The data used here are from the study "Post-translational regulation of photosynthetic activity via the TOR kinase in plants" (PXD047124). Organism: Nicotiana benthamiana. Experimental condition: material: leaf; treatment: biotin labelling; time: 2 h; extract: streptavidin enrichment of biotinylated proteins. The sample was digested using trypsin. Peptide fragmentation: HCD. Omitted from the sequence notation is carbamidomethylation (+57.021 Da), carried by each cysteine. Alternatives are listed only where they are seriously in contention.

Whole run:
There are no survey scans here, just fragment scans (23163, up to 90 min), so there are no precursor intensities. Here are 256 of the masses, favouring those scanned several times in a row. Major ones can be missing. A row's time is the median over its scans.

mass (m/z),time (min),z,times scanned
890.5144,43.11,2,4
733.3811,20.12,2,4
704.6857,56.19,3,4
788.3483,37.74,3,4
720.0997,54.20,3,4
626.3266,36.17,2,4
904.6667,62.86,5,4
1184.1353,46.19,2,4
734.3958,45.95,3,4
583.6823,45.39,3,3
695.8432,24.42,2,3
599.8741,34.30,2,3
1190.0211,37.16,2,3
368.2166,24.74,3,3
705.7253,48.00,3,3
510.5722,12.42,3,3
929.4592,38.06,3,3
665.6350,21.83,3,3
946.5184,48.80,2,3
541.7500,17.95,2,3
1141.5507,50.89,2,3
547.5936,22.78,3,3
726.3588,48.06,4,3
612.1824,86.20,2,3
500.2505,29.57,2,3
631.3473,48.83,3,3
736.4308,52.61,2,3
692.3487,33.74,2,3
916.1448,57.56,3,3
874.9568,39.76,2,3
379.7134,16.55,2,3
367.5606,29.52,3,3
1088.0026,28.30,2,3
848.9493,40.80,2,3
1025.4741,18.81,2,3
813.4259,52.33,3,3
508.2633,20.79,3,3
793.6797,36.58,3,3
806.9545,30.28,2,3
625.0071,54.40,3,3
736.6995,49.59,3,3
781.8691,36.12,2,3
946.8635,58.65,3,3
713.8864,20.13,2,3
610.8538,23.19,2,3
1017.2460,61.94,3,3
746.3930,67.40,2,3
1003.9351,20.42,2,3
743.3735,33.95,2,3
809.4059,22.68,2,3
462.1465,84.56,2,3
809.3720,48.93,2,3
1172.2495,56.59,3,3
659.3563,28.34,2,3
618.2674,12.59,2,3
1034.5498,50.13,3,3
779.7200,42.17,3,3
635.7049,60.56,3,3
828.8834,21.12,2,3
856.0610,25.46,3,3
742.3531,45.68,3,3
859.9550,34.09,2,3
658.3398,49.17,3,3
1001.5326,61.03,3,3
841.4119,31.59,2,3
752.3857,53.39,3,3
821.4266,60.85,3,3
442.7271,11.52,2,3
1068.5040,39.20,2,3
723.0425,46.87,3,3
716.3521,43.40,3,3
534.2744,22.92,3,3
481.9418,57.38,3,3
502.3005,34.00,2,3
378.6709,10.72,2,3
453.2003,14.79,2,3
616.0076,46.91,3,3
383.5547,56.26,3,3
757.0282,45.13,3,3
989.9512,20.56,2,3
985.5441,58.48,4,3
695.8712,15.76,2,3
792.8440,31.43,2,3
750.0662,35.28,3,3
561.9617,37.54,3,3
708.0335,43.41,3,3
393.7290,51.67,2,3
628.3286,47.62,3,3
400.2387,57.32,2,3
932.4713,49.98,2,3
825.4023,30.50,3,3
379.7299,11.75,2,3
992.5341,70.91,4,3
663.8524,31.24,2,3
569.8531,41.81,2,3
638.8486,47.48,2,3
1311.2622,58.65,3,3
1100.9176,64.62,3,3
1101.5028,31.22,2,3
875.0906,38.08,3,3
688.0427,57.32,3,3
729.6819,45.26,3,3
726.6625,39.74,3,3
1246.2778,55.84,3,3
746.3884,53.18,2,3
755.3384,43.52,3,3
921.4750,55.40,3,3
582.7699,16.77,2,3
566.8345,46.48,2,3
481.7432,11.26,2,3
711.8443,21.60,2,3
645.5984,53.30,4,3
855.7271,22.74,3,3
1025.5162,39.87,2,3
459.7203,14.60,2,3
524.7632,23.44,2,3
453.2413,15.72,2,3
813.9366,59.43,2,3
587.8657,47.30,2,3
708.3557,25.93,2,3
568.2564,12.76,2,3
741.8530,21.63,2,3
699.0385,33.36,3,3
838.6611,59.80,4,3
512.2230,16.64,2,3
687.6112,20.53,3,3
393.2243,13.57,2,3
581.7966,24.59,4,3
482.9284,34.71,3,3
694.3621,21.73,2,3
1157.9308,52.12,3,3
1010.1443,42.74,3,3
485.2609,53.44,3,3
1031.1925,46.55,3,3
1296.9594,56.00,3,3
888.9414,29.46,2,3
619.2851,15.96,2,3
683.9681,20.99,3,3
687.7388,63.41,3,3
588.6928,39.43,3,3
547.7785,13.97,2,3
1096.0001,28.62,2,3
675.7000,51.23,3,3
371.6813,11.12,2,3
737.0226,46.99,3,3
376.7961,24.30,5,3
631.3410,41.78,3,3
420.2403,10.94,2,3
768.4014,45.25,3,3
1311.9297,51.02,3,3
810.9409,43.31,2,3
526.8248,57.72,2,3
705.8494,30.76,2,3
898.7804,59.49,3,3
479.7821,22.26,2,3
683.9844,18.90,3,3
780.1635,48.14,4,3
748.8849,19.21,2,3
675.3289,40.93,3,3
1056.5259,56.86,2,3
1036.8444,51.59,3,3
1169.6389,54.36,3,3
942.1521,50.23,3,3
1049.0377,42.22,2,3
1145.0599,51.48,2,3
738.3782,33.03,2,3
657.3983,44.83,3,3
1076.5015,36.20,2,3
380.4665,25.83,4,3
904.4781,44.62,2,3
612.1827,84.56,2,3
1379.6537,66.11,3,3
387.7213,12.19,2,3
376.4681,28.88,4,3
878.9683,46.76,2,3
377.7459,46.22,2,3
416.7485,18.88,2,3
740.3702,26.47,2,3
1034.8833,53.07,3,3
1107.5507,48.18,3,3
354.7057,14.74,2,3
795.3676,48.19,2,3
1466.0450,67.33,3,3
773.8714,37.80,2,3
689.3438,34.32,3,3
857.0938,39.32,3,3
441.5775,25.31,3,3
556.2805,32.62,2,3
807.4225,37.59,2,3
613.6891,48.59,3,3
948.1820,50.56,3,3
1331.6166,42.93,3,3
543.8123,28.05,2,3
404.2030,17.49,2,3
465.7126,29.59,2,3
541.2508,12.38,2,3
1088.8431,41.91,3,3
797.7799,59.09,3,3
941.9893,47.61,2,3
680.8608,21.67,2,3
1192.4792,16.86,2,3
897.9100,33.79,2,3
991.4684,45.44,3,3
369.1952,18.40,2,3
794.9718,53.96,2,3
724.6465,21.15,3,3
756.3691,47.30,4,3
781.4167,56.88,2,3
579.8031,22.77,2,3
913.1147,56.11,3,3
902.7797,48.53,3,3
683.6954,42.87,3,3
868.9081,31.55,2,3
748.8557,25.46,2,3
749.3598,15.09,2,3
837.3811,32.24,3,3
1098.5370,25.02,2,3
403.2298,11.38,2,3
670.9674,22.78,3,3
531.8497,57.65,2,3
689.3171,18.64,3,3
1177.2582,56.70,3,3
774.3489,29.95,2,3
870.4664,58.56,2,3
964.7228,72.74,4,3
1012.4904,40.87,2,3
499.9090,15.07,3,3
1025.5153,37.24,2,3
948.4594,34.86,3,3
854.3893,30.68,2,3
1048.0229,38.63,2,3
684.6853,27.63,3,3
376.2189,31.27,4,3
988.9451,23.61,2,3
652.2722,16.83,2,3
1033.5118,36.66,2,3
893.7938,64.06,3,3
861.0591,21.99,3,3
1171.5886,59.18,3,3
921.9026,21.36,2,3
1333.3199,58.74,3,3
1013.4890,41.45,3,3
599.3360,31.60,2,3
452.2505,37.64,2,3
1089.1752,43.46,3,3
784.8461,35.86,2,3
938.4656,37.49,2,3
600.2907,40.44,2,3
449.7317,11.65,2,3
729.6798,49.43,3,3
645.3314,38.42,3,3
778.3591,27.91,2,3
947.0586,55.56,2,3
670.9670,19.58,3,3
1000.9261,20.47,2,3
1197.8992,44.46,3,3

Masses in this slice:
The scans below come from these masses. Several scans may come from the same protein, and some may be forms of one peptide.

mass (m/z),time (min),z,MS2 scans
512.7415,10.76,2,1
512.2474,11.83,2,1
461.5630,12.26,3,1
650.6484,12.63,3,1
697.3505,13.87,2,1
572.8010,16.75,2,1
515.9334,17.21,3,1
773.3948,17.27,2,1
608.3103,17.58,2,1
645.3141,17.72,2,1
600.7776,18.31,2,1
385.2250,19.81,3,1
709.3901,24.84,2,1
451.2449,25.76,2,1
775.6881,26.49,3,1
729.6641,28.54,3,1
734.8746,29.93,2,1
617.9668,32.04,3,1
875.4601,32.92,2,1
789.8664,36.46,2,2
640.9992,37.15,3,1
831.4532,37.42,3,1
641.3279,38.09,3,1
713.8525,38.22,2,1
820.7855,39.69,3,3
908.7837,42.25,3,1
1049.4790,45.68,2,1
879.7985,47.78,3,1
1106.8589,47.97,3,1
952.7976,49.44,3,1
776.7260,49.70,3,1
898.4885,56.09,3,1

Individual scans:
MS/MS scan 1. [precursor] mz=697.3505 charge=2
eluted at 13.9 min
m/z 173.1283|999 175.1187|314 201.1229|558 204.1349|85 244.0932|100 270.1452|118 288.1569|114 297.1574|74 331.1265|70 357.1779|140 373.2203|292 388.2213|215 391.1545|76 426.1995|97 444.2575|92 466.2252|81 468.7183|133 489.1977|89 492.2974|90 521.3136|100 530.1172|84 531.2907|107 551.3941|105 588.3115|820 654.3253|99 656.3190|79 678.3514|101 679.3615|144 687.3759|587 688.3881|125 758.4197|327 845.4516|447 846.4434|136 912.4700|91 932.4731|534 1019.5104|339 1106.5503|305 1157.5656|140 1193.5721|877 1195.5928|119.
Peptide: SISSSSSAVGSAPTR
P(correct): 0.99
From: Auxin transport protein BIG isoform X1 (LOC107802006, A0AC58T0U8, Nicotiana tabacum)
Interpreted peaks:
  175.1187 y1
  373.2203 y3
  444.2575 y4
  531.2907 y5
  588.3115 y6
  687.3759 y7
  758.4197 y8
  845.4516 y9
  932.4731 y10
  1019.5104 y11
  1106.5503 y12
  1193.5721 y13
  201.1229 b2
  288.1569 b3
  270.1452 b3-H2O
  357.1779 b4-H2O
  173.1283 a2

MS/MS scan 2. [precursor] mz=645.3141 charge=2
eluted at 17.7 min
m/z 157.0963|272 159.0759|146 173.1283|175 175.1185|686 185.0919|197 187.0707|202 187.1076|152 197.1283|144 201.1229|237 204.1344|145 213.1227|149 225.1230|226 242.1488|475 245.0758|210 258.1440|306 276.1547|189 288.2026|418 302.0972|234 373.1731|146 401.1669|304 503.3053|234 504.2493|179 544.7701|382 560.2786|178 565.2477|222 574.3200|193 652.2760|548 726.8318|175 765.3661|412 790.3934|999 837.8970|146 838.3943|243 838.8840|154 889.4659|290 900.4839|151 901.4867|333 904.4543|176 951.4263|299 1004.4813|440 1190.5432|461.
Peptide: VGEDVSEANLEK
P(correct): 0.99
From: Serine/threonine-protein kinase pakA-like (LOC104216817, A0A1U7VJZ0, Nicotiana sylvestris)
Interpreted peaks:
  276.1547 y2
  574.3200 y5
  790.3934 y7
  889.4659 y8
  1004.4813 y9
  1190.5432 y11
  157.0963 b2
  401.1669 b4
  258.1440 a3
  373.1731 a4
  302.0972 int(GED)

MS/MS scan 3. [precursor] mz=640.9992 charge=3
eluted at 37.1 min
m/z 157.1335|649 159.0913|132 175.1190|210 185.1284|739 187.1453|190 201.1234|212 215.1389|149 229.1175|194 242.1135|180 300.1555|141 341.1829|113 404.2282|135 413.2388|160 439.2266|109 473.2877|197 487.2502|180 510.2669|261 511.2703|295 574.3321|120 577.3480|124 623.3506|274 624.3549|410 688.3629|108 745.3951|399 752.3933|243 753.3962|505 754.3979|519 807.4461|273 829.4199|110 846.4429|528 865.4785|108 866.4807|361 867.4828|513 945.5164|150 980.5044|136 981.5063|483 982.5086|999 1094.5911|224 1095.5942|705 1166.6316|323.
Peptide: FPEVLDINGEPLHVGER
P(correct): 0.60
From: Proteinase inhibitor (U3MY90, Nicotiana benthamiana), if the peptide is right
Interpreted peaks:
  175.1190 y1
  807.4461 y7
  404.2282 y7(2+)

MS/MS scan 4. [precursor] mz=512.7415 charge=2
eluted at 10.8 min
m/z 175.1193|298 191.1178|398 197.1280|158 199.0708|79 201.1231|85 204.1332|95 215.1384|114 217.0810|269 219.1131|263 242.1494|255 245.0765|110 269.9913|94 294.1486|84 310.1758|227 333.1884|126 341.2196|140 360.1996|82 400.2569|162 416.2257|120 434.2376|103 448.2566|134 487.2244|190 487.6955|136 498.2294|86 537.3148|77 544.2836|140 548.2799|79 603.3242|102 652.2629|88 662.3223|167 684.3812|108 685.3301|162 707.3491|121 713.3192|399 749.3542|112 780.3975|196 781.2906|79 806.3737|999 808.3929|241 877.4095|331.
Peptide: FAGSNNTASR
P(correct): 0.90
From: Auxin transport protein BIG isoform X1 (LOC107802006, A0AC58T0U8, Nicotiana tabacum)
Interpreted peaks:
  175.1193 y1
  333.1884 y3
  434.2376 y4
  548.2799 y5
  662.3223 y6
  749.3542 y7
  806.3737 y8
  877.4095 y9
  219.1131 b2
  416.2257 y4-H2O
  191.1178 a2

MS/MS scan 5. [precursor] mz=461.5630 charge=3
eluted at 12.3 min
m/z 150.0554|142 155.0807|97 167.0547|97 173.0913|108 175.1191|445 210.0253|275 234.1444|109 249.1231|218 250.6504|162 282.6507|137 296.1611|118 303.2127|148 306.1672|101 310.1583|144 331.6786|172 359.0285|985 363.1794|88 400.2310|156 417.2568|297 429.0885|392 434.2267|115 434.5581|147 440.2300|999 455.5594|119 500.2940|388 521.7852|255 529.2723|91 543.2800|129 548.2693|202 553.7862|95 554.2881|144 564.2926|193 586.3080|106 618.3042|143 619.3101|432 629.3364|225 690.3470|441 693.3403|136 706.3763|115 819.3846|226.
Peptide: FEKE(+14.02)AAEM(+15.99)NKR
P(correct): 0.55
Alternatives: FEK(+14.02)EAAEM(+15.99)NKR (prob. 0.30)
From: Elongation factor 1-alpha (P43643, Nicotiana tabacum)
Interpreted peaks (best match):
  175.1191 y1
  303.2127 y2
  417.2568 y3
  564.2926 y4
  282.6507 y4(2+)
  693.3403 y5
  553.7862 y9(2+)
  618.3042 y10(2+)
  548.2693 b4
  619.3101 b5
  310.1583 b5(2+)
  690.3470 b6
  819.3846 b7
  400.2310 y3-NH3
  500.2940 y4-CH4SO
  250.6504 y4-CH4SO(2+)
  629.3364 y5-CH4SO
  521.7852 y9-CH4SO(2+)
  586.3080 y10-CH4SO(2+)
  249.1231 a2
  440.2300 p-CH4SO(3+)
  455.5594 p-H2O(3+)

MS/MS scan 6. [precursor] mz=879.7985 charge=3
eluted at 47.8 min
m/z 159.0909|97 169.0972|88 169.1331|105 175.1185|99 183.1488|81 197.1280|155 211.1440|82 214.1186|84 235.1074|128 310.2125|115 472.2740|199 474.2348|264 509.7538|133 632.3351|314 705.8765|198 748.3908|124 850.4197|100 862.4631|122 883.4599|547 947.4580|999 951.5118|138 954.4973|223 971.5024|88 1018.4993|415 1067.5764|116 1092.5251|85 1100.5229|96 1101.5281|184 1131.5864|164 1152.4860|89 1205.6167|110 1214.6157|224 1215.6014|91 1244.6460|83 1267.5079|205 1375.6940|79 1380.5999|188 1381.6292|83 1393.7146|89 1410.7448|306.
Peptide: STLGLSYGLTLSEALIAPAM(+15.99)PSTTAR
P(correct): 0.90
From: Dicarboxylate transporter 2.1, chloroplastic-like (LOC104224956, A0A1U7W8P1, Nicotiana sylvestris)
Interpreted peaks:
  175.1185 y1
  632.3351 y6
  850.4197 y8
  947.4580 y9
  474.2348 y9(2+)
  1018.4993 y10
  509.7538 y10(2+)
  1131.5864 y11
  1244.6460 y12
  472.2740 b5
  1393.7146 b14
  883.4599 y9-CH4SO
  954.4973 y10-CH4SO
  1067.5764 y11-CH4SO
  1375.6940 b14-H2O
  169.0972 int(AP)
Looks chimeric with: VNPGNAPLVVGQLLDDECPEDFIK, charge 3, m/z 880.44; its peaks: b2 214.1186, y6 748.3908, y9 1152.4860, y10 1267.5079, y11 1380.5999

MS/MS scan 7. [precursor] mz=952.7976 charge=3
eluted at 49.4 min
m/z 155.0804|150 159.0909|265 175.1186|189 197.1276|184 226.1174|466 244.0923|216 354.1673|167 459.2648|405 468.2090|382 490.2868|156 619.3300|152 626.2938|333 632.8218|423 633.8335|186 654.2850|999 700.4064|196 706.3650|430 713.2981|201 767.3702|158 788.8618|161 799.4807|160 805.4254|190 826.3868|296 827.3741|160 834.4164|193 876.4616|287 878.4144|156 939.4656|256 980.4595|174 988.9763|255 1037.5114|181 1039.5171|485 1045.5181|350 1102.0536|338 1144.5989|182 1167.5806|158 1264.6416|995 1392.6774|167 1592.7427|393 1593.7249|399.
Peptide: (-17.03)-QLENWLIENHGFQPQYAVSELTEK
P(correct): 0.99
From: Delta(24)-sterol reductase (LOC104247240, A0A1U7YHU9, Nicotiana sylvestris)
Interpreted peaks:
  490.2868 y4
  619.3300 y5
  706.3650 y6
  805.4254 y7
  876.4616 y8
  1039.5171 y9
  1167.5806 y10
  1264.6416 y11
  632.8218 y11(2+)
  1392.6774 y12
  988.9763 y17(2+)
  1045.5181 y18(2+)
  1102.0536 y19(2+)
  354.1673 b3
  468.2090 b4
  654.2850 b5
  767.3702 b6
  1592.7427 b13
  980.4595 y17-NH3(2+)
  197.1276 a2
  626.2938 a5
  226.1174 int(QP)
  244.0923 int(EN)
  159.0909 immonium W

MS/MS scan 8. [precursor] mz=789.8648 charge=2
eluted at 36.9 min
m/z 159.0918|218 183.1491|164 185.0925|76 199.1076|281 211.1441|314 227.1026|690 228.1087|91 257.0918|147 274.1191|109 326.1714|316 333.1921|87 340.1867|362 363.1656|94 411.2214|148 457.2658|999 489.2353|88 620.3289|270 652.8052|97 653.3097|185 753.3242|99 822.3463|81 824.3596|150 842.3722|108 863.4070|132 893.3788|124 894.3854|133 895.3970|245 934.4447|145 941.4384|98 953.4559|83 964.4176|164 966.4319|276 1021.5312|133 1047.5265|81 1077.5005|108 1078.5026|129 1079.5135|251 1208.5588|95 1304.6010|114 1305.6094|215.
Peptide: unassigned

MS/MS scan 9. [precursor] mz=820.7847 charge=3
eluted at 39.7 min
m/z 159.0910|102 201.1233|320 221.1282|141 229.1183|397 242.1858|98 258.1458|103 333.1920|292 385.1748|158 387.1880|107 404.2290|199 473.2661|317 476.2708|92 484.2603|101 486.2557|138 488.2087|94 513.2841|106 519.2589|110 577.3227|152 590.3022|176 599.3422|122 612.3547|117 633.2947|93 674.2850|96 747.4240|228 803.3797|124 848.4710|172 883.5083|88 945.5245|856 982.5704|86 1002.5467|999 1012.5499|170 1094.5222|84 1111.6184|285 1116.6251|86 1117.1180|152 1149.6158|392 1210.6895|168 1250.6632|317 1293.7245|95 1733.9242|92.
Peptide: VETGVLKPGMVVTFGPTGLTTEVK
P(correct): 0.99
From: Elongation factor 1-alpha (P43643, Nicotiana tabacum)
Interpreted peaks:
  476.2708 y4
  577.3227 y5
  747.4240 y7
  848.4710 y8
  945.5245 y9
  473.2661 y9(2+)
  1002.5467 y10
  1149.6158 y11
  1250.6632 y12
  1733.9242 y17
  1116.6251 y22(2+)
  229.1183 b2
  387.1880 b4
  486.2557 b5
  599.3422 b6
  1012.5499 b10
  1111.6184 b11
  1210.6895 b12
  1293.7245 b13-H2O
  201.1233 a2
  242.1858 int(LK)
  258.1458 int(TGV)
  484.2603 int(PGMVV)
  1117.1180 y22(2+) iso1

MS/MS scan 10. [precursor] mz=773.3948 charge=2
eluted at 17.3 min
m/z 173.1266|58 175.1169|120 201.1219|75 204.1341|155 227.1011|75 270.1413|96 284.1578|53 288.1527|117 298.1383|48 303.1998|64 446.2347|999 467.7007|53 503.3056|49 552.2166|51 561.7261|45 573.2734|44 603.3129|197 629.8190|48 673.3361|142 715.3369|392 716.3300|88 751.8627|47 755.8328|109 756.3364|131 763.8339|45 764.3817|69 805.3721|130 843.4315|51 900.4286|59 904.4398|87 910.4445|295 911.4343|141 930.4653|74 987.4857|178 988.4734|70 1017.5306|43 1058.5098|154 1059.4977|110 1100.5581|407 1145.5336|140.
Peptide: SLSLSAGSKPGDPSSR
P(correct): 0.99
From: Dicarboxylate transporter 2.1, chloroplastic-like (LOC104224956, A0A1U7W8P1, Nicotiana sylvestris)
Interpreted peaks:
  175.1169 y1
  446.2347 y4
  715.3369 y7
  843.4315 y8
  930.4653 y9
  987.4857 y10
  1058.5098 y11
  1145.5336 y12
  573.2734 y12(2+)
  629.8190 y13(2+)
  673.3361 y14(2+)
  201.1219 b2
  288.1527 b3
  1100.5581 b12
  270.1413 b3-H2O
  173.1266 a2
  764.3817 p-H2O(2+)

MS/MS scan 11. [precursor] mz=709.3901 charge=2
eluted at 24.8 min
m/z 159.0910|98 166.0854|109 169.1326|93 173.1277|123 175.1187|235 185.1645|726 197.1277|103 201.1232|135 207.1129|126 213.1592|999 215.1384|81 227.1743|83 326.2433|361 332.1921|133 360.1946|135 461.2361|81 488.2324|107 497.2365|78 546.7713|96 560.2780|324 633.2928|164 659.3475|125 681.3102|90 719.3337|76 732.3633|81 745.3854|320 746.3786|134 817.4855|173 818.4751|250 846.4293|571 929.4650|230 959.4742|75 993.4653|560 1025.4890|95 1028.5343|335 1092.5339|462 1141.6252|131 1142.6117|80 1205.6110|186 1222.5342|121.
Peptide: VLIVM(+15.99)TGNLENAK
P(correct): 0.99
From: Protein DETOXIFICATION 27-like isoform X1 (LOC107795825, A0AC58SI01, Nicotiana tabacum)
Interpreted peaks:
  332.1921 y3
  461.2361 y4
  745.3854 y7
  846.4293 y8
  993.4653 y9
  497.2365 y9(2+)
  1092.5339 y10
  546.7713 y10(2+)
  1205.6110 y11
  213.1592 b2
  326.2433 b3
  201.1232 y2-NH3
  929.4650 y9-CH4SO
  488.2324 y9-H2O(2+)
  1028.5343 y10-CH4SO
  1141.6252 y11-CH4SO
  185.1645 a2
  227.1743 int(LI)
  360.1946 int(IVM(+15.99))

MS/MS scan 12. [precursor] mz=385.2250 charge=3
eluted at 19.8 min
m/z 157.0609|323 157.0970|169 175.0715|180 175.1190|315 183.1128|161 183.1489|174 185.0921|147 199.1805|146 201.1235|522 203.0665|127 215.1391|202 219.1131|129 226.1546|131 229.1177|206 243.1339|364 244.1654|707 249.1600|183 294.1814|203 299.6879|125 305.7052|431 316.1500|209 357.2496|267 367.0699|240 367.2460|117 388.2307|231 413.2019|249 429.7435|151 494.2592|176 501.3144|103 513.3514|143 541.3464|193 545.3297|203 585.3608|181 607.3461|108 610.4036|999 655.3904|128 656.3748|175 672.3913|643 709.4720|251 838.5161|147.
Peptide: SDLEVPLRPK
P(correct): 0.99
From: Delta(24)-sterol reductase (LOC104247240, A0A1U7YHU9, Nicotiana sylvestris)
Interpreted peaks:
  244.1654 y2
  513.3514 y4
  610.4036 y5
  305.7052 y5(2+)
  709.4720 y6
  838.5161 y7
  203.0665 b2
  316.1500 b3
  226.1546 y2-H2O
  175.0715 a2
  367.2460 int(PLR)

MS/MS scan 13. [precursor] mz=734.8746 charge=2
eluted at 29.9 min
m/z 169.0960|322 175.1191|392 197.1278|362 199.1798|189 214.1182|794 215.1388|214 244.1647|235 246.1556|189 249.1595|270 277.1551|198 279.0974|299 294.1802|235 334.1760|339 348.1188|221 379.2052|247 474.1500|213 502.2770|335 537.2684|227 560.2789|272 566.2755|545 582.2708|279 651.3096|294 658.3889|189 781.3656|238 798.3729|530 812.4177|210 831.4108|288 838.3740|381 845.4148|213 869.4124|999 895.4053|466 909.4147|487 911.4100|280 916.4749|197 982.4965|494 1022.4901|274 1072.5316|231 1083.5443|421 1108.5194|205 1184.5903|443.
Peptide: YLGLLATGM(+15.99)TADAR
P(correct): 0.85
From: Proteasome subunit alpha type-6 (PAA1, Q9XG77, Nicotiana tabacum)
Interpreted peaks:
  175.1191 y1
  246.1556 y2
  838.3740 y8
  909.4147 y9
  1022.4901 y10
  277.1551 b2
  334.1760 b3
  845.4148 y9-CH4SO
  249.1595 a2

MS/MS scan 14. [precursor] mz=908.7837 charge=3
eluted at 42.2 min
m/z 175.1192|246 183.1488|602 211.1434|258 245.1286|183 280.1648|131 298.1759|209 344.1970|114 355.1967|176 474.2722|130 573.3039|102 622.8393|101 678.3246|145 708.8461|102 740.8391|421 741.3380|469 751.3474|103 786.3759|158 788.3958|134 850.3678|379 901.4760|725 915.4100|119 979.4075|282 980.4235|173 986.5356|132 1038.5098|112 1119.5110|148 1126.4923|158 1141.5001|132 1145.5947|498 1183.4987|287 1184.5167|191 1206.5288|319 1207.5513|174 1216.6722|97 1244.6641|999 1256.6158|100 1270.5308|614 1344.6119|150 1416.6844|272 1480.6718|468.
Peptide: no peptide assigned

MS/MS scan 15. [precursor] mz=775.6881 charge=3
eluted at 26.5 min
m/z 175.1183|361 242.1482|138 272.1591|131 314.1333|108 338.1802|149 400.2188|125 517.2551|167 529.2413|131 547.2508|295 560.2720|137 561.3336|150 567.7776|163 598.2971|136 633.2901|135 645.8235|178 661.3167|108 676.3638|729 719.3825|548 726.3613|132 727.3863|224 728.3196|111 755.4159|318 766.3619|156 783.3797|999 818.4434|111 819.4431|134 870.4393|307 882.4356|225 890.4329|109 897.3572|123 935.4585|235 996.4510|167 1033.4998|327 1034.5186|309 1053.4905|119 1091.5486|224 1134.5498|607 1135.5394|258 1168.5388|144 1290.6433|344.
Peptide: SAIQM(+15.99)PESPAEDGNVGQM(+15.99)LYR
P(correct): 0.99
From: Uncharacterized protein LOC104234896 (LOC104234896, A0A1U7XK25, Nicotiana sylvestris)
Interpreted peaks:
  175.1183 y1
  338.1802 y2
  598.2971 y4
  726.3613 y5
  783.3797 y6
  882.4356 y7
  1168.5388 y10
  272.1591 b3
  400.2188 b4
  547.2508 b5
  719.3825 y6-CH4SO
  766.3619 y6-NH3
  818.4434 y7-CH4SO
  529.2413 b5-H2O
  314.1333 int(PES)

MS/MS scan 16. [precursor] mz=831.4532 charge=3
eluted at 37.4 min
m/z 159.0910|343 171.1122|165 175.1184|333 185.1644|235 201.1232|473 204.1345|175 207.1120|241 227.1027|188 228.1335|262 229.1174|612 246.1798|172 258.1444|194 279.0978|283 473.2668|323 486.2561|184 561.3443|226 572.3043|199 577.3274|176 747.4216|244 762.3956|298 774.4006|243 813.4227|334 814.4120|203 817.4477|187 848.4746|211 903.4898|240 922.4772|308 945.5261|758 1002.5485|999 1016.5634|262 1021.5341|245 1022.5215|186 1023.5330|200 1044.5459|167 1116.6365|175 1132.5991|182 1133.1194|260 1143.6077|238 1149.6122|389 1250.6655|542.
Against scan 9, the neutral mass is about 32.01 Da heavier. The peaks in common include scan 9's y5, y7, y8, y9, y9(2+), y10, y11 and y12. Shifted by that mass: that scan's b10 to 1044.5459, b11 to 1143.6077.
Peptide: VETGVLKP(+15.99)GM(+15.99)VVTFGPTGLTTEVK
P(correct): 0.70
From: Elongation factor 1-alpha (P43643, Nicotiana tabacum), if the peptide is right
Interpreted peaks:
  246.1798 y2
  577.3274 y5
  747.4216 y7
  848.4746 y8
  945.5261 y9
  473.2668 y9(2+)
  1002.5485 y10
  1149.6122 y11
  1250.6655 y12
  1132.5991 y22(2+)
  229.1174 b2
  486.2561 b5
  1044.5459 b10
  1143.6077 b11
  572.3043 b11(2+)
  774.4006 b15(2+)
  814.4120 b16-NH3(2+)
  201.1232 a2
  171.1122 int(GL)
  258.1444 int(TGV)

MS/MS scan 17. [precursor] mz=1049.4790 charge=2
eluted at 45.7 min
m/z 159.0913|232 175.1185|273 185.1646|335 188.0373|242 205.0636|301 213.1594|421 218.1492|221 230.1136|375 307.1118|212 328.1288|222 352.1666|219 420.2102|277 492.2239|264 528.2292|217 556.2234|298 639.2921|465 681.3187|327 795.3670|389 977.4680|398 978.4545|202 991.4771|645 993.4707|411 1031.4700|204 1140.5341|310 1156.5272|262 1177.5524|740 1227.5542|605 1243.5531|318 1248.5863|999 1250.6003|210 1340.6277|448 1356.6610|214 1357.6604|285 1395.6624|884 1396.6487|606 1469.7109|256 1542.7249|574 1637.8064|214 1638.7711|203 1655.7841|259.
Peptide: GM(+15.99)FGFFFAEGPVNNFSDAK
P(correct): 0.90
From: glutamate-1-semialdehyde 2,1-aminomutase (LOC104237424, A0A1U7XTS3, Nicotiana sylvestris)
Interpreted peaks:
  218.1492 y2
  420.2102 y4
  681.3187 y6
  795.3670 y7
  991.4771 y9
  1177.5524 y11
  1248.5863 y12
  1395.6624 y13
  1542.7249 y14
  205.0636 b2
  556.2234 b5
  1031.4700 y10-NH3
  492.2239 b5-CH4SO
  639.2921 b6-CH4SO
  528.2292 a5
  352.1666 int(FGF)

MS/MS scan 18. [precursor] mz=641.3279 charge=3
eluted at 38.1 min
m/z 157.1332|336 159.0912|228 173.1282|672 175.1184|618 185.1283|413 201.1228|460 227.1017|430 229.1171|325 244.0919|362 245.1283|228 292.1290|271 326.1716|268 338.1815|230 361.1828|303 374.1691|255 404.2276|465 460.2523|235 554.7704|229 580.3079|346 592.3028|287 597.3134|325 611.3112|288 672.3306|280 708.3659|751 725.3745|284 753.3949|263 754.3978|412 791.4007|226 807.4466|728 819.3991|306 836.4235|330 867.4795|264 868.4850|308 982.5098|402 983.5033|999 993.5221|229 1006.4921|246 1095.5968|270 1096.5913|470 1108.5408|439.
Peptide: FPEVLDIN(+0.98)GEPLHVGER
P(correct): 0.99
From: Proteinase inhibitor (U3MY90, Nicotiana benthamiana)
Interpreted peaks:
  175.1184 y1
  361.1828 y3
  460.2523 y4
  597.3134 y5
  807.4466 y7
  404.2276 y7(2+)
  993.5221 y9
  1108.5408 y10
  554.7704 y10(2+)
  611.3112 y11(2+)
  725.3745 y13(2+)
  592.3028 y16(3+)
  245.1283 b2
  374.1691 b3
  326.1716 int(PEV)

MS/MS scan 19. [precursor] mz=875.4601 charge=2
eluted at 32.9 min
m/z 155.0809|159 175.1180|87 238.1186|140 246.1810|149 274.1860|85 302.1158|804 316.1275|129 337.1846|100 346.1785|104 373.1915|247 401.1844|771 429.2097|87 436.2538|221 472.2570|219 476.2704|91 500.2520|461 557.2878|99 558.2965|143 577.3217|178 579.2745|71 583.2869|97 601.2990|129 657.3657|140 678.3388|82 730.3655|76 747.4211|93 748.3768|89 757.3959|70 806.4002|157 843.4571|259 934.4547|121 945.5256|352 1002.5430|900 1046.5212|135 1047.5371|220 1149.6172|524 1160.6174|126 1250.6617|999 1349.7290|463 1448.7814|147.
Relative to scan 9, this peptide measures about 710.43 Da lighter. Recurring here: scan 9's y4, y5, y7, y9, y10, y11 and y12. Shifted by that mass: that scan's b10 to 302.1158 (b3 here), b11 to 401.1844 (b4 here), b12 to 500.2520 (b5 here).
Peptide: PGM(+15.99)VVTFGPTGLTTEVK
P(correct): 0.90
Alternatives: P(+15.99)GMVVTFGPTGLTTEVK (prob. 0.05)
From: Elongation factor 1-alpha (P43643, Nicotiana tabacum)
Interpreted peaks (best match):
  246.1810 y2
  476.2704 y4
  577.3217 y5
  747.4211 y7
  945.5256 y9
  1002.5430 y10
  1149.6172 y11
  1250.6617 y12
  1349.7290 y13
  155.0809 b2
  302.1158 b3
  401.1844 b4
  500.2520 b5
  601.2990 b6
  238.1186 b3-CH4SO
  337.1846 b4-CH4SO
  436.2538 b5-CH4SO
  583.2869 b6-H2O
  373.1915 a4
  472.2570 a5
  843.4571 p-CH4SO(2+)
  346.1785 int(M(+15.99)VV)

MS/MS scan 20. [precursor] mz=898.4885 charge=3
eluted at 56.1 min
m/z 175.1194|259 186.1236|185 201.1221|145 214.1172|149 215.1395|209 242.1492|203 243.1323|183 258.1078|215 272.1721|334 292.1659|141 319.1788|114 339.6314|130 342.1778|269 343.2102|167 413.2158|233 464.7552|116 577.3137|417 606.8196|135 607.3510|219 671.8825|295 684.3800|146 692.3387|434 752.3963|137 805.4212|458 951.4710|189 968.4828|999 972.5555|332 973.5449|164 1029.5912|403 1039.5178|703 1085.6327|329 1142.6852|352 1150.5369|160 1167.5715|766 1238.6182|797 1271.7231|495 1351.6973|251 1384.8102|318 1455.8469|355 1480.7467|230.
Peptide: LTYKPVVGNLQEIAQAYIDSFAPR
P(correct): 0.90
From: Delta(24)-sterol reductase (LOC104247240, A0A1U7YHU9, Nicotiana sylvestris)
Interpreted peaks:
  175.1194 y1
  272.1721 y2
  343.2102 y3
  577.3137 y5
  692.3387 y6
  805.4212 y7
  968.4828 y8
  1039.5178 y9
  1167.5715 y10
  1238.6182 y11
  1351.6973 y12
  1480.7467 y13
  215.1395 b2
  972.5555 b9
  1085.6327 b10
  607.3510 b11(2+)
  671.8825 b12(2+)
  951.4710 y8-NH3
  242.1492 int(LQ)
  243.1323 int(EI)
  258.1078 int(QE)
  292.1659 int(YK)
  413.2158 int(GNLQ)

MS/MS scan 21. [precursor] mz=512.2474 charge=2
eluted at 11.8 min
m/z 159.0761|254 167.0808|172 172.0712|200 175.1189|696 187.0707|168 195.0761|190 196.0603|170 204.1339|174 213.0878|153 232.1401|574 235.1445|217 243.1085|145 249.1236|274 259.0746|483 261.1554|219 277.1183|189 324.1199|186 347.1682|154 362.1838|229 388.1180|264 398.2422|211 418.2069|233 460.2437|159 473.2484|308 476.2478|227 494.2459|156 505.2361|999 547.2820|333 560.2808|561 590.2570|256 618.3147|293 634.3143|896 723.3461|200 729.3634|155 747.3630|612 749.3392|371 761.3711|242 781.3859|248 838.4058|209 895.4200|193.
Peptide: AGGGFSASGAGGK
P(correct): 0.99
From: Sugar transport protein 13 (LOC104215490, A0A1U7VB64, Nicotiana sylvestris)
Interpreted peaks:
  204.1339 y2
  261.1554 y3
  476.2478 y6
  547.2820 y7
  634.3143 y8
  781.3859 y9
  838.4058 y10
  895.4200 y11
  243.1085 b4
  172.0712 int(GGG)

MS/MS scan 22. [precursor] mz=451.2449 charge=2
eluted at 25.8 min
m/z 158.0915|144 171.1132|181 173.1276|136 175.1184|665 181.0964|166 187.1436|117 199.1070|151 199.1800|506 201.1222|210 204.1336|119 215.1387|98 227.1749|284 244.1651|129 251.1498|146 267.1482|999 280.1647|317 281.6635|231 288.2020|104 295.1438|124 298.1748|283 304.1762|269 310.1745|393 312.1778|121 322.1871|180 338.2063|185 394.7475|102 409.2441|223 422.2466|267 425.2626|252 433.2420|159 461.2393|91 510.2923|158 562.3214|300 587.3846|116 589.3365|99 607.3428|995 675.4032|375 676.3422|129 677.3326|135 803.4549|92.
Peptide: FFPTVYK
P(correct): 0.70
From: Sugar transport protein 13 (LOC104215490, A0A1U7VB64, Nicotiana sylvestris), if the peptide is right
Interpreted peaks:
  310.1745 y2
  409.2441 y3
  510.2923 y4
  607.3428 y5
  304.1762 y5(2+)
  295.1438 b2
  589.3365 y5-H2O
  267.1482 a2
  280.1647 int(PTV-H2O)
  298.1748 int(PTV)
  461.2393 int(PTVY)

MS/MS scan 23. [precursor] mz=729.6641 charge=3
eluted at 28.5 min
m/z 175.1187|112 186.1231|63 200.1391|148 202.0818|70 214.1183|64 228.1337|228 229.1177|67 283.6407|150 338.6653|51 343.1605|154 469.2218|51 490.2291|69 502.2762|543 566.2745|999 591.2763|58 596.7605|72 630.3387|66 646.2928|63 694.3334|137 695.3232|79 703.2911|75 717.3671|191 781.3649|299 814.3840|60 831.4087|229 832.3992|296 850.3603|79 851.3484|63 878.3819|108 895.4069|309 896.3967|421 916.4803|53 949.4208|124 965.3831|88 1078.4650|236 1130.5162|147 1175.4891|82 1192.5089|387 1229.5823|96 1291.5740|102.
Peptide: unknown

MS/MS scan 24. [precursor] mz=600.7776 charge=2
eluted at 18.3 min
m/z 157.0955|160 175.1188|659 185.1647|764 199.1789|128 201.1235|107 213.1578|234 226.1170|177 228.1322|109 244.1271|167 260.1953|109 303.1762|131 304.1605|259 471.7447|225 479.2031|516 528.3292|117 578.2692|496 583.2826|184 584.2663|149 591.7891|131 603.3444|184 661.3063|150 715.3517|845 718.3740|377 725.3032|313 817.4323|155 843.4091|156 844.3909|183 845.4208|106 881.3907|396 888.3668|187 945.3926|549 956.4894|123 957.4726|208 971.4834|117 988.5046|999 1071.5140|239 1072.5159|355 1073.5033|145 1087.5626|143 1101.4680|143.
Peptide: VGVGYM(+15.99)VGSCR
P(correct): 0.99
From: ELI3 (B8R6B6, Nicotiana benthamiana)
Interpreted peaks:
  175.1188 y1
  479.2031 y4
  578.2692 y5
  725.3032 y6
  888.3668 y7
  945.3926 y8
  1101.4680 y10
  157.0955 b2
  661.3063 y6-CH4SO
  881.3907 y8-CH4SO
  226.1170 int(VGS-H2O)
  244.1271 int(VGS)
Looks chimeric with: IVGNVDTNQLK, charge 2, m/z 600.83; its peaks: b2 213.1578, y2 260.1953, y5 603.3444, y6 718.3740, y7 817.4323, y9 988.5046, y10 1087.5626

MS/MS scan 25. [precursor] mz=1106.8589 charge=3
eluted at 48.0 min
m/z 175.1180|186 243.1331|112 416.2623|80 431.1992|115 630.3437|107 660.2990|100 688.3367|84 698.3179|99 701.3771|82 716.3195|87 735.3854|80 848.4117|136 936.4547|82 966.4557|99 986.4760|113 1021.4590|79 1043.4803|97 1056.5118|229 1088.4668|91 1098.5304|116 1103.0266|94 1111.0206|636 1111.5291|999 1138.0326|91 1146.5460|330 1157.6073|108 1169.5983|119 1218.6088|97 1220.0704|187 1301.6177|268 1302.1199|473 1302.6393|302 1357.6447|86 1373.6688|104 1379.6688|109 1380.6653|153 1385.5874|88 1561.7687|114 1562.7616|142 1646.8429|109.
Peptide: GMLEEGVYFAPSQFEAGFTSLAHTSEDIQR at M+1
P(correct): 0.90
From: glutamate-1-semialdehyde 2,1-aminomutase (LOC104237424, A0A1U7XTS3, Nicotiana sylvestris)
Interpreted peaks:
  175.1180 y1
  416.2623 y3
  848.4117 y7
  1056.5118 y9
  1169.5983 y10
  1357.6447 y12
  1561.7687 y14
  1111.0206 y20(2+)
  1146.5460 y21(2+)
  1220.0704 y22(2+)
  1301.6177 y23(2+)
  1379.6688 y25(2+)
  431.1992 b4
  716.3195 b7
  1138.0326 y21-NH3(2+)
  698.3179 b7-H2O
  688.3367 a7
  243.1331 int(LE)
  660.2990 int(PSQFEA)
  1111.5291 y20(2+) iso1
  1302.1199 y23(2+) iso1
  1562.7616 y14 iso1

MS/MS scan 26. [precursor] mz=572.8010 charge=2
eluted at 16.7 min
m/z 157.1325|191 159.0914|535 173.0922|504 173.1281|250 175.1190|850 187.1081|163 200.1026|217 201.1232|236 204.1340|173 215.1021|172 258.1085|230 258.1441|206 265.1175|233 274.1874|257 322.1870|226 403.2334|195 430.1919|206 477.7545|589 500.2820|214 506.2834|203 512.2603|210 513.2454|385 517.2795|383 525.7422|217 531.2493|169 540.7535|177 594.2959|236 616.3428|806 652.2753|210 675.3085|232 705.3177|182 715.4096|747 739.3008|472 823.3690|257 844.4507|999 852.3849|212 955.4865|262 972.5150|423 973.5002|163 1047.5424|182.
Peptide: TAQEVVNEVR
P(correct): 0.99
From: H(+)-exporting diphosphatase (LOC104215382, A0A1U7V5L9, Nicotiana sylvestris)
Interpreted peaks:
  175.1190 y1
  274.1874 y2
  403.2334 y3
  517.2795 y4
  616.3428 y5
  715.4096 y6
  844.4507 y7
  972.5150 y8
  173.0922 b2
  430.1919 b4
  955.4865 y8-NH3
  477.7545 y8-H2O(2+)
  200.1026 int(AQ)
  258.1085 int(QE)

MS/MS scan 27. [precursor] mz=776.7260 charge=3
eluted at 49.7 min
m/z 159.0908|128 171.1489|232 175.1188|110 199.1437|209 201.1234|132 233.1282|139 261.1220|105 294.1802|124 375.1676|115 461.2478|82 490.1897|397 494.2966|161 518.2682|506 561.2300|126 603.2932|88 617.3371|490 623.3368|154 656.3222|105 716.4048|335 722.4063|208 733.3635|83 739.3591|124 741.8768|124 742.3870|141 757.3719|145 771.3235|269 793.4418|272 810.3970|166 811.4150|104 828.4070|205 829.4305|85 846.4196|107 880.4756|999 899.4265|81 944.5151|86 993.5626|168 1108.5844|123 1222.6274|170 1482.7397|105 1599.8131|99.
Peptide: AATTDTLTAPYNDISAVESLFK
P(correct): 0.90
From: glutamate-1-semialdehyde 2,1-aminomutase (LOC104237424, A0A1U7XTS3, Nicotiana sylvestris)
Interpreted peaks:
  294.1802 y2
  494.2966 y4
  623.3368 y5
  722.4063 y6
  793.4418 y7
  880.4756 y8
  993.5626 y9
  1108.5844 y10
  1222.6274 y11
  1482.7397 y13
  741.8768 y13(2+)
  846.4196 b9
  733.3635 y13-NH3(2+)
  656.3222 b7-H2O
  757.3719 b8-H2O
  828.4070 b9-H2O
  201.1234 int(IS)
  233.1282 int(PY-CO)
  261.1220 int(PY)
  375.1676 int(PYN)
  490.1897 int(PYND)
Looks chimeric with: VVM(+15.99)ASDLLALTMLKPPGEFGADIVVGSAQR, charge 4, m/z 776.16; its peaks: y1 175.1188, b2 199.1437, y4 461.2478, y5 518.2682, y6 617.3371, y7 716.4048, y9 944.5151, y16 1599.8131

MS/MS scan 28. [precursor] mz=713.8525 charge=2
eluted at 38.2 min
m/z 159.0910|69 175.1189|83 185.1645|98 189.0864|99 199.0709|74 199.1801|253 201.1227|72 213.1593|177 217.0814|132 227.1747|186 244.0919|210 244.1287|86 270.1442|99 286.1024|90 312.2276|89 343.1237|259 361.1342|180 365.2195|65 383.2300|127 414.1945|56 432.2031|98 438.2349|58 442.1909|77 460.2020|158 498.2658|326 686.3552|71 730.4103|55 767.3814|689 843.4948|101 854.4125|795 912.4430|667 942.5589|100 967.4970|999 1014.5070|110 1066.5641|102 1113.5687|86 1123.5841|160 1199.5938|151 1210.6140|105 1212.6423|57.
Peptide: DTSGVLSPFNFSR
P(correct): 0.99
From: ELI3 (B8R6B6, Nicotiana benthamiana)
Interpreted peaks:
  175.1189 y1
  767.3814 y6
  854.4125 y7
  967.4970 y8
  1066.5641 y9
  1123.5841 y10
  1210.6140 y11
  217.0814 b2
  361.1342 b4
  460.2020 b5
  199.0709 b2-H2O
  286.1024 b3-H2O
  343.1237 b4-H2O
  442.1909 b5-H2O
  189.0864 a2
  185.1645 int(VL-CO)
  201.1227 int(LS)
  213.1593 int(VL)
  244.1287 int(SGV)

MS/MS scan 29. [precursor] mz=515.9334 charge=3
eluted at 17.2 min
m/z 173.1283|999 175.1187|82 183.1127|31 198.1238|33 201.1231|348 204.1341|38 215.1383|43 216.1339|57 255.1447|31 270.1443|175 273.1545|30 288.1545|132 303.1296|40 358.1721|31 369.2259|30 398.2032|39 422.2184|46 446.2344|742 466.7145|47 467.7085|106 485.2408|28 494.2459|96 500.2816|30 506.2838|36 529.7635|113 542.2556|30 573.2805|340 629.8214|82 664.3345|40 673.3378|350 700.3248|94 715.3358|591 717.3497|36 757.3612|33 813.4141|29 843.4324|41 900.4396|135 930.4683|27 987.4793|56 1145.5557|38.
Same neutral mass as scan 10, in a different charge state and at about the same time. Recurring here: scan 10's y7, y8, y9, y10, y12, y12(2+), y13(2+) and y14(2+).
Peptide: SLSLSAGSKPGDPSSR
P(correct): 0.99
From: Dicarboxylate transporter 2.1, chloroplastic-like (LOC104224956, A0A1U7W8P1, Nicotiana sylvestris)
Interpreted peaks:
  175.1187 y1
  446.2344 y4
  715.3358 y7
  358.1721 y7(2+)
  843.4324 y8
  422.2184 y8(2+)
  930.4683 y9
  987.4793 y10
  494.2459 y10(2+)
  529.7635 y11(2+)
  1145.5557 y12
  573.2805 y12(2+)
  629.8214 y13(2+)
  673.3378 y14(2+)
  201.1231 b2
  288.1545 b3
  485.2408 y10-H2O(2+)
  664.3345 y14-H2O(2+)
  183.1127 b2-H2O
  270.1443 b3-H2O
  173.1283 a2
  198.1238 int(SK-H2O)
  216.1339 int(SK)
  255.1447 int(GSK-H2O)
  273.1545 int(GSK)
  303.1296 int(SAGS)
  398.2032 int(KPGD)

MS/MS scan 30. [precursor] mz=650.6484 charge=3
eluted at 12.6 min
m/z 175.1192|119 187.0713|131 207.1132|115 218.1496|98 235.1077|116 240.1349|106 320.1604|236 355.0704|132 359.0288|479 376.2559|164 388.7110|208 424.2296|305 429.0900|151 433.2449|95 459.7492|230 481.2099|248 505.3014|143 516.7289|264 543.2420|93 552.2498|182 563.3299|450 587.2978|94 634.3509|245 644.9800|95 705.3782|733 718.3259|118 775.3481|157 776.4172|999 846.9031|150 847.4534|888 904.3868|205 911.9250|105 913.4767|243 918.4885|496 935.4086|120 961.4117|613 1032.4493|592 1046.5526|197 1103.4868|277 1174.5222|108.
Peptide: KETTEEGEGAAAAAEETKK
P(correct): 0.99
From: 40S ribosomal protein S8 (LOC104231794, A0A1U7WX54, Nicotiana sylvestris)
Interpreted peaks:
  376.2559 y3
  505.3014 y4
  705.3782 y6
  776.4172 y7
  388.7110 y7(2+)
  847.4534 y8
  424.2296 y8(2+)
  918.4885 y9
  459.7492 y9(2+)
  1046.5526 y11
  846.9031 y17(2+)
  718.3259 b6
  775.3481 b7
  904.3868 b8
  961.4117 b9
  481.2099 b9(2+)
  1032.4493 b10
  516.7289 b10(2+)
  1103.4868 b11
  552.2498 b11(2+)
  1174.5222 b12
  240.1349 b2-H2O
  543.2420 b11-H2O(2+)
  644.9800 p-NH3(3+)
  187.0713 int(EG)

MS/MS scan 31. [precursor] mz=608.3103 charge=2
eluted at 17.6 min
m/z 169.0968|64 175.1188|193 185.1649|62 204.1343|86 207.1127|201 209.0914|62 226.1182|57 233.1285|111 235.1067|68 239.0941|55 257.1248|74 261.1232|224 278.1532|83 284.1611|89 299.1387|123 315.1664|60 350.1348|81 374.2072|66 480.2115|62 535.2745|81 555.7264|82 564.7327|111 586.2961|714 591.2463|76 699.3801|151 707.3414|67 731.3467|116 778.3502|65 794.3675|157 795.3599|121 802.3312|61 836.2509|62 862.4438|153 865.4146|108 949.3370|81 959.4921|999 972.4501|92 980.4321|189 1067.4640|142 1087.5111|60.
Peptide: GAQPYIPENAR
P(correct): 0.99
From: AP-4 complex subunit epsilon (LOC107776976, A0A1S3YJK6, Nicotiana tabacum)
Interpreted peaks:
  175.1188 y1
  586.2961 y5
  699.3801 y6
  862.4438 y7
  959.4921 y8
  257.1248 b3
  535.2745 y9-H2O(2+)
  226.1182 int(QP)
  233.1285 int(PY-CO)
  261.1232 int(PY)
  374.2072 int(PYI)
Looks chimeric with: FSDASVQSDMK, charge 2, m/z 607.77; its peaks: b2 235.1067, y2 278.1532, b3 350.1348, y4 480.2115, y6 707.3414, y7 794.3675, y8 865.4146, y9 980.4321, y10 1067.4640

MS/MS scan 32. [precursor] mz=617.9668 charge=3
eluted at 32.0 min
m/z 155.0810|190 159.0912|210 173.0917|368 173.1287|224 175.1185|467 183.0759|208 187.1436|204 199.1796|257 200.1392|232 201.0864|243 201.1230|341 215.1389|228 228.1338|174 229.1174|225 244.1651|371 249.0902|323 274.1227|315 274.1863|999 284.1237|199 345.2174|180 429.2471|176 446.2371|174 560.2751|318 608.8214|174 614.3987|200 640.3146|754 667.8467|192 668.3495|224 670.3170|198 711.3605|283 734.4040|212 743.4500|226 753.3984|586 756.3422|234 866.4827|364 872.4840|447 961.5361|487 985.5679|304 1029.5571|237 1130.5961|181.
Peptide: EATESGFTYLLGHGDVR
P(correct): 0.99
From: Potassium transporter (LOC104239602, A0A1U7Y1C3, Nicotiana sylvestris)
Interpreted peaks:
  175.1185 y1
  274.1863 y2
  446.2371 y4
  640.3146 y6
  753.3984 y7
  866.4827 y8
  1130.5961 y10
  667.8467 y12(2+)
  711.3605 y13(2+)
  201.0864 b2
  183.0759 b2-H2O
  284.1237 b3-H2O
  173.0917 a2
  668.3495 y12(2+) iso1

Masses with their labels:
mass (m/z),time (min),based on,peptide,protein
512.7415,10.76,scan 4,FAGSNNTASR,Auxin transport protein BIG isoform X1 (A0AC58T0U8)
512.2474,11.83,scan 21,AGGGFSASGAGGK,Sugar transport protein 13 (A0A1U7VB64)
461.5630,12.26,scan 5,FEKE(+14.02)AAEM(+15.99)NKR (site uncertain),Elongation factor 1-alpha (P43643)
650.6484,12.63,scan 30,KETTEEGEGAAAAAEETKK,40S ribosomal protein S8 (A0A1U7WX54)
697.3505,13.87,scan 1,SISSSSSAVGSAPTR,Auxin transport protein BIG isoform X1 (A0AC58T0U8)
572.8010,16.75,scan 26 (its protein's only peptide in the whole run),TAQEVVNEVR,H(+)-exporting diphosphatase (A0A1U7V5L9) (rests on one peptide)
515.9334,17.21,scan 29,SLSLSAGSKPGDPSSR,"Dicarboxylate transporter 2.1, chloroplastic-like (A0A1U7W8P1)"
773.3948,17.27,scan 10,SLSLSAGSKPGDPSSR,"Dicarboxylate transporter 2.1, chloroplastic-like (A0A1U7W8P1)"
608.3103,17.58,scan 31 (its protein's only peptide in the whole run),GAQPYIPENAR,AP-4 complex subunit epsilon (A0A1S3YJK6) (rests on one peptide)
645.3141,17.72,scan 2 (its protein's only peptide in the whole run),VGEDVSEANLEK,Serine/threonine-protein kinase pakA-like (A0A1U7VJZ0) (rests on one peptide)
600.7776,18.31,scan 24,VGVGYM(+15.99)VGSCR,ELI3 (B8R6B6)
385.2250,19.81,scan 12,SDLEVPLRPK,Delta(24)-sterol reductase (A0A1U7YHU9)
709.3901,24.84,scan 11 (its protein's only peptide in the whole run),VLIVM(+15.99)TGNLENAK,Protein DETOXIFICATION 27-like isoform X1 (A0AC58SI01) (rests on one peptide)
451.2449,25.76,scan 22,FFPTVYK (uncertain),"Sugar transport protein 13 (A0A1U7VB64), if the peptide is right"
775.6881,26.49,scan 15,SAIQM(+15.99)PESPAEDGNVGQM(+15.99)LYR,Uncharacterized protein LOC104234896 (A0A1U7XK25)
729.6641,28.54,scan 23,unlabelled,-
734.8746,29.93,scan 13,YLGLLATGM(+15.99)TADAR,PAA1
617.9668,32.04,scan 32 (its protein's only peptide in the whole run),EATESGFTYLLGHGDVR,Potassium transporter (A0A1U7Y1C3) (rests on one peptide)
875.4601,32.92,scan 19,PGM(+15.99)VVTFGPTGLTTEVK (site uncertain),Elongation factor 1-alpha (P43643)
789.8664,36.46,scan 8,unlabelled,-
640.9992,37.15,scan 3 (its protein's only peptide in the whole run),FPEVLDINGEPLHVGER (uncertain),"Proteinase inhibitor (U3MY90), if the peptide is right (rests on one peptide)"
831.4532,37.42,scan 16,VETGVLKP(+15.99)GM(+15.99)VVTFGPTGLTTEVK (uncertain),"Elongation factor 1-alpha (P43643), if the peptide is right"
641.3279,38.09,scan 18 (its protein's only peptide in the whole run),FPEVLDIN(+0.98)GEPLHVGER,Proteinase inhibitor (U3MY90) (rests on one peptide)
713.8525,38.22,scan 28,DTSGVLSPFNFSR,ELI3 (B8R6B6)
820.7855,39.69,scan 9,VETGVLKPGMVVTFGPTGLTTEVK,Elongation factor 1-alpha (P43643)
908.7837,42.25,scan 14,unlabelled,-
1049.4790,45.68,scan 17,GM(+15.99)FGFFFAEGPVNNFSDAK,"glutamate-1-semialdehyde 2,1-aminomutase (A0A1U7XTS3)"
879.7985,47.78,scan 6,STLGLSYGLTLSEALIAPAM(+15.99)PSTTAR,"Dicarboxylate transporter 2.1, chloroplastic-like (A0A1U7W8P1)"
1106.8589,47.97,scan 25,GMLEEGVYFAPSQFEAGFTSLAHTSEDIQR at M+1,"glutamate-1-semialdehyde 2,1-aminomutase (A0A1U7XTS3)"
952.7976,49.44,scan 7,(-17.03)-QLENWLIENHGFQPQYAVSELTEK,Delta(24)-sterol reductase (A0A1U7YHU9)
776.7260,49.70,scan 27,AATTDTLTAPYNDISAVESLFK,"glutamate-1-semialdehyde 2,1-aminomutase (A0A1U7XTS3)"
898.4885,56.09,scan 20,LTYKPVVGNLQEIAQAYIDSFAPR,Delta(24)-sterol reductase (A0A1U7YHU9)

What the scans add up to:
- Scans 1 and 4: 2 peptides of Auxin transport protein BIG isoform X1 (LOC107802006, A0AC58T0U8, Nicotiana tabacum). These scans cover residues 1482-1496 and 1632-1641 of its 5103 residues.
- Scans 5, 9 and 19: 3 peptides of Elongation factor 1-alpha (P43643, Nicotiana tabacum). These scans cover residues 42-52 and 255-278 of its 447 residues. Scan 16 may belong here too.
- Scans 6, 10 and 29: 2 peptides of Dicarboxylate transporter 2.1, chloroplastic-like (LOC104224956, A0A1U7W8P1, Nicotiana sylvestris). These scans cover residues 228-253 and 264-279 of its 583 residues.
- Scans 7, 12 and 20: 3 peptides of Delta(24)-sterol reductase (LOC104247240, A0A1U7YHU9, Nicotiana sylvestris). These scans cover residues 2-11, 237-260 and 483-506 of its 567 residues.
- Scans 17, 25 and 27: 3 peptides of glutamate-1-semialdehyde 2,1-aminomutase (LOC104237424, A0A1U7XTS3, Nicotiana sylvestris). These scans cover residues 224-245, 406-424 and 437-466 of its 478 residues.
- Scans 24 and 28: 2 peptides of ELI3 (B8R6B6, Nicotiana benthamiana). These scans cover residues 1-13 and 75-85 of its 340 residues.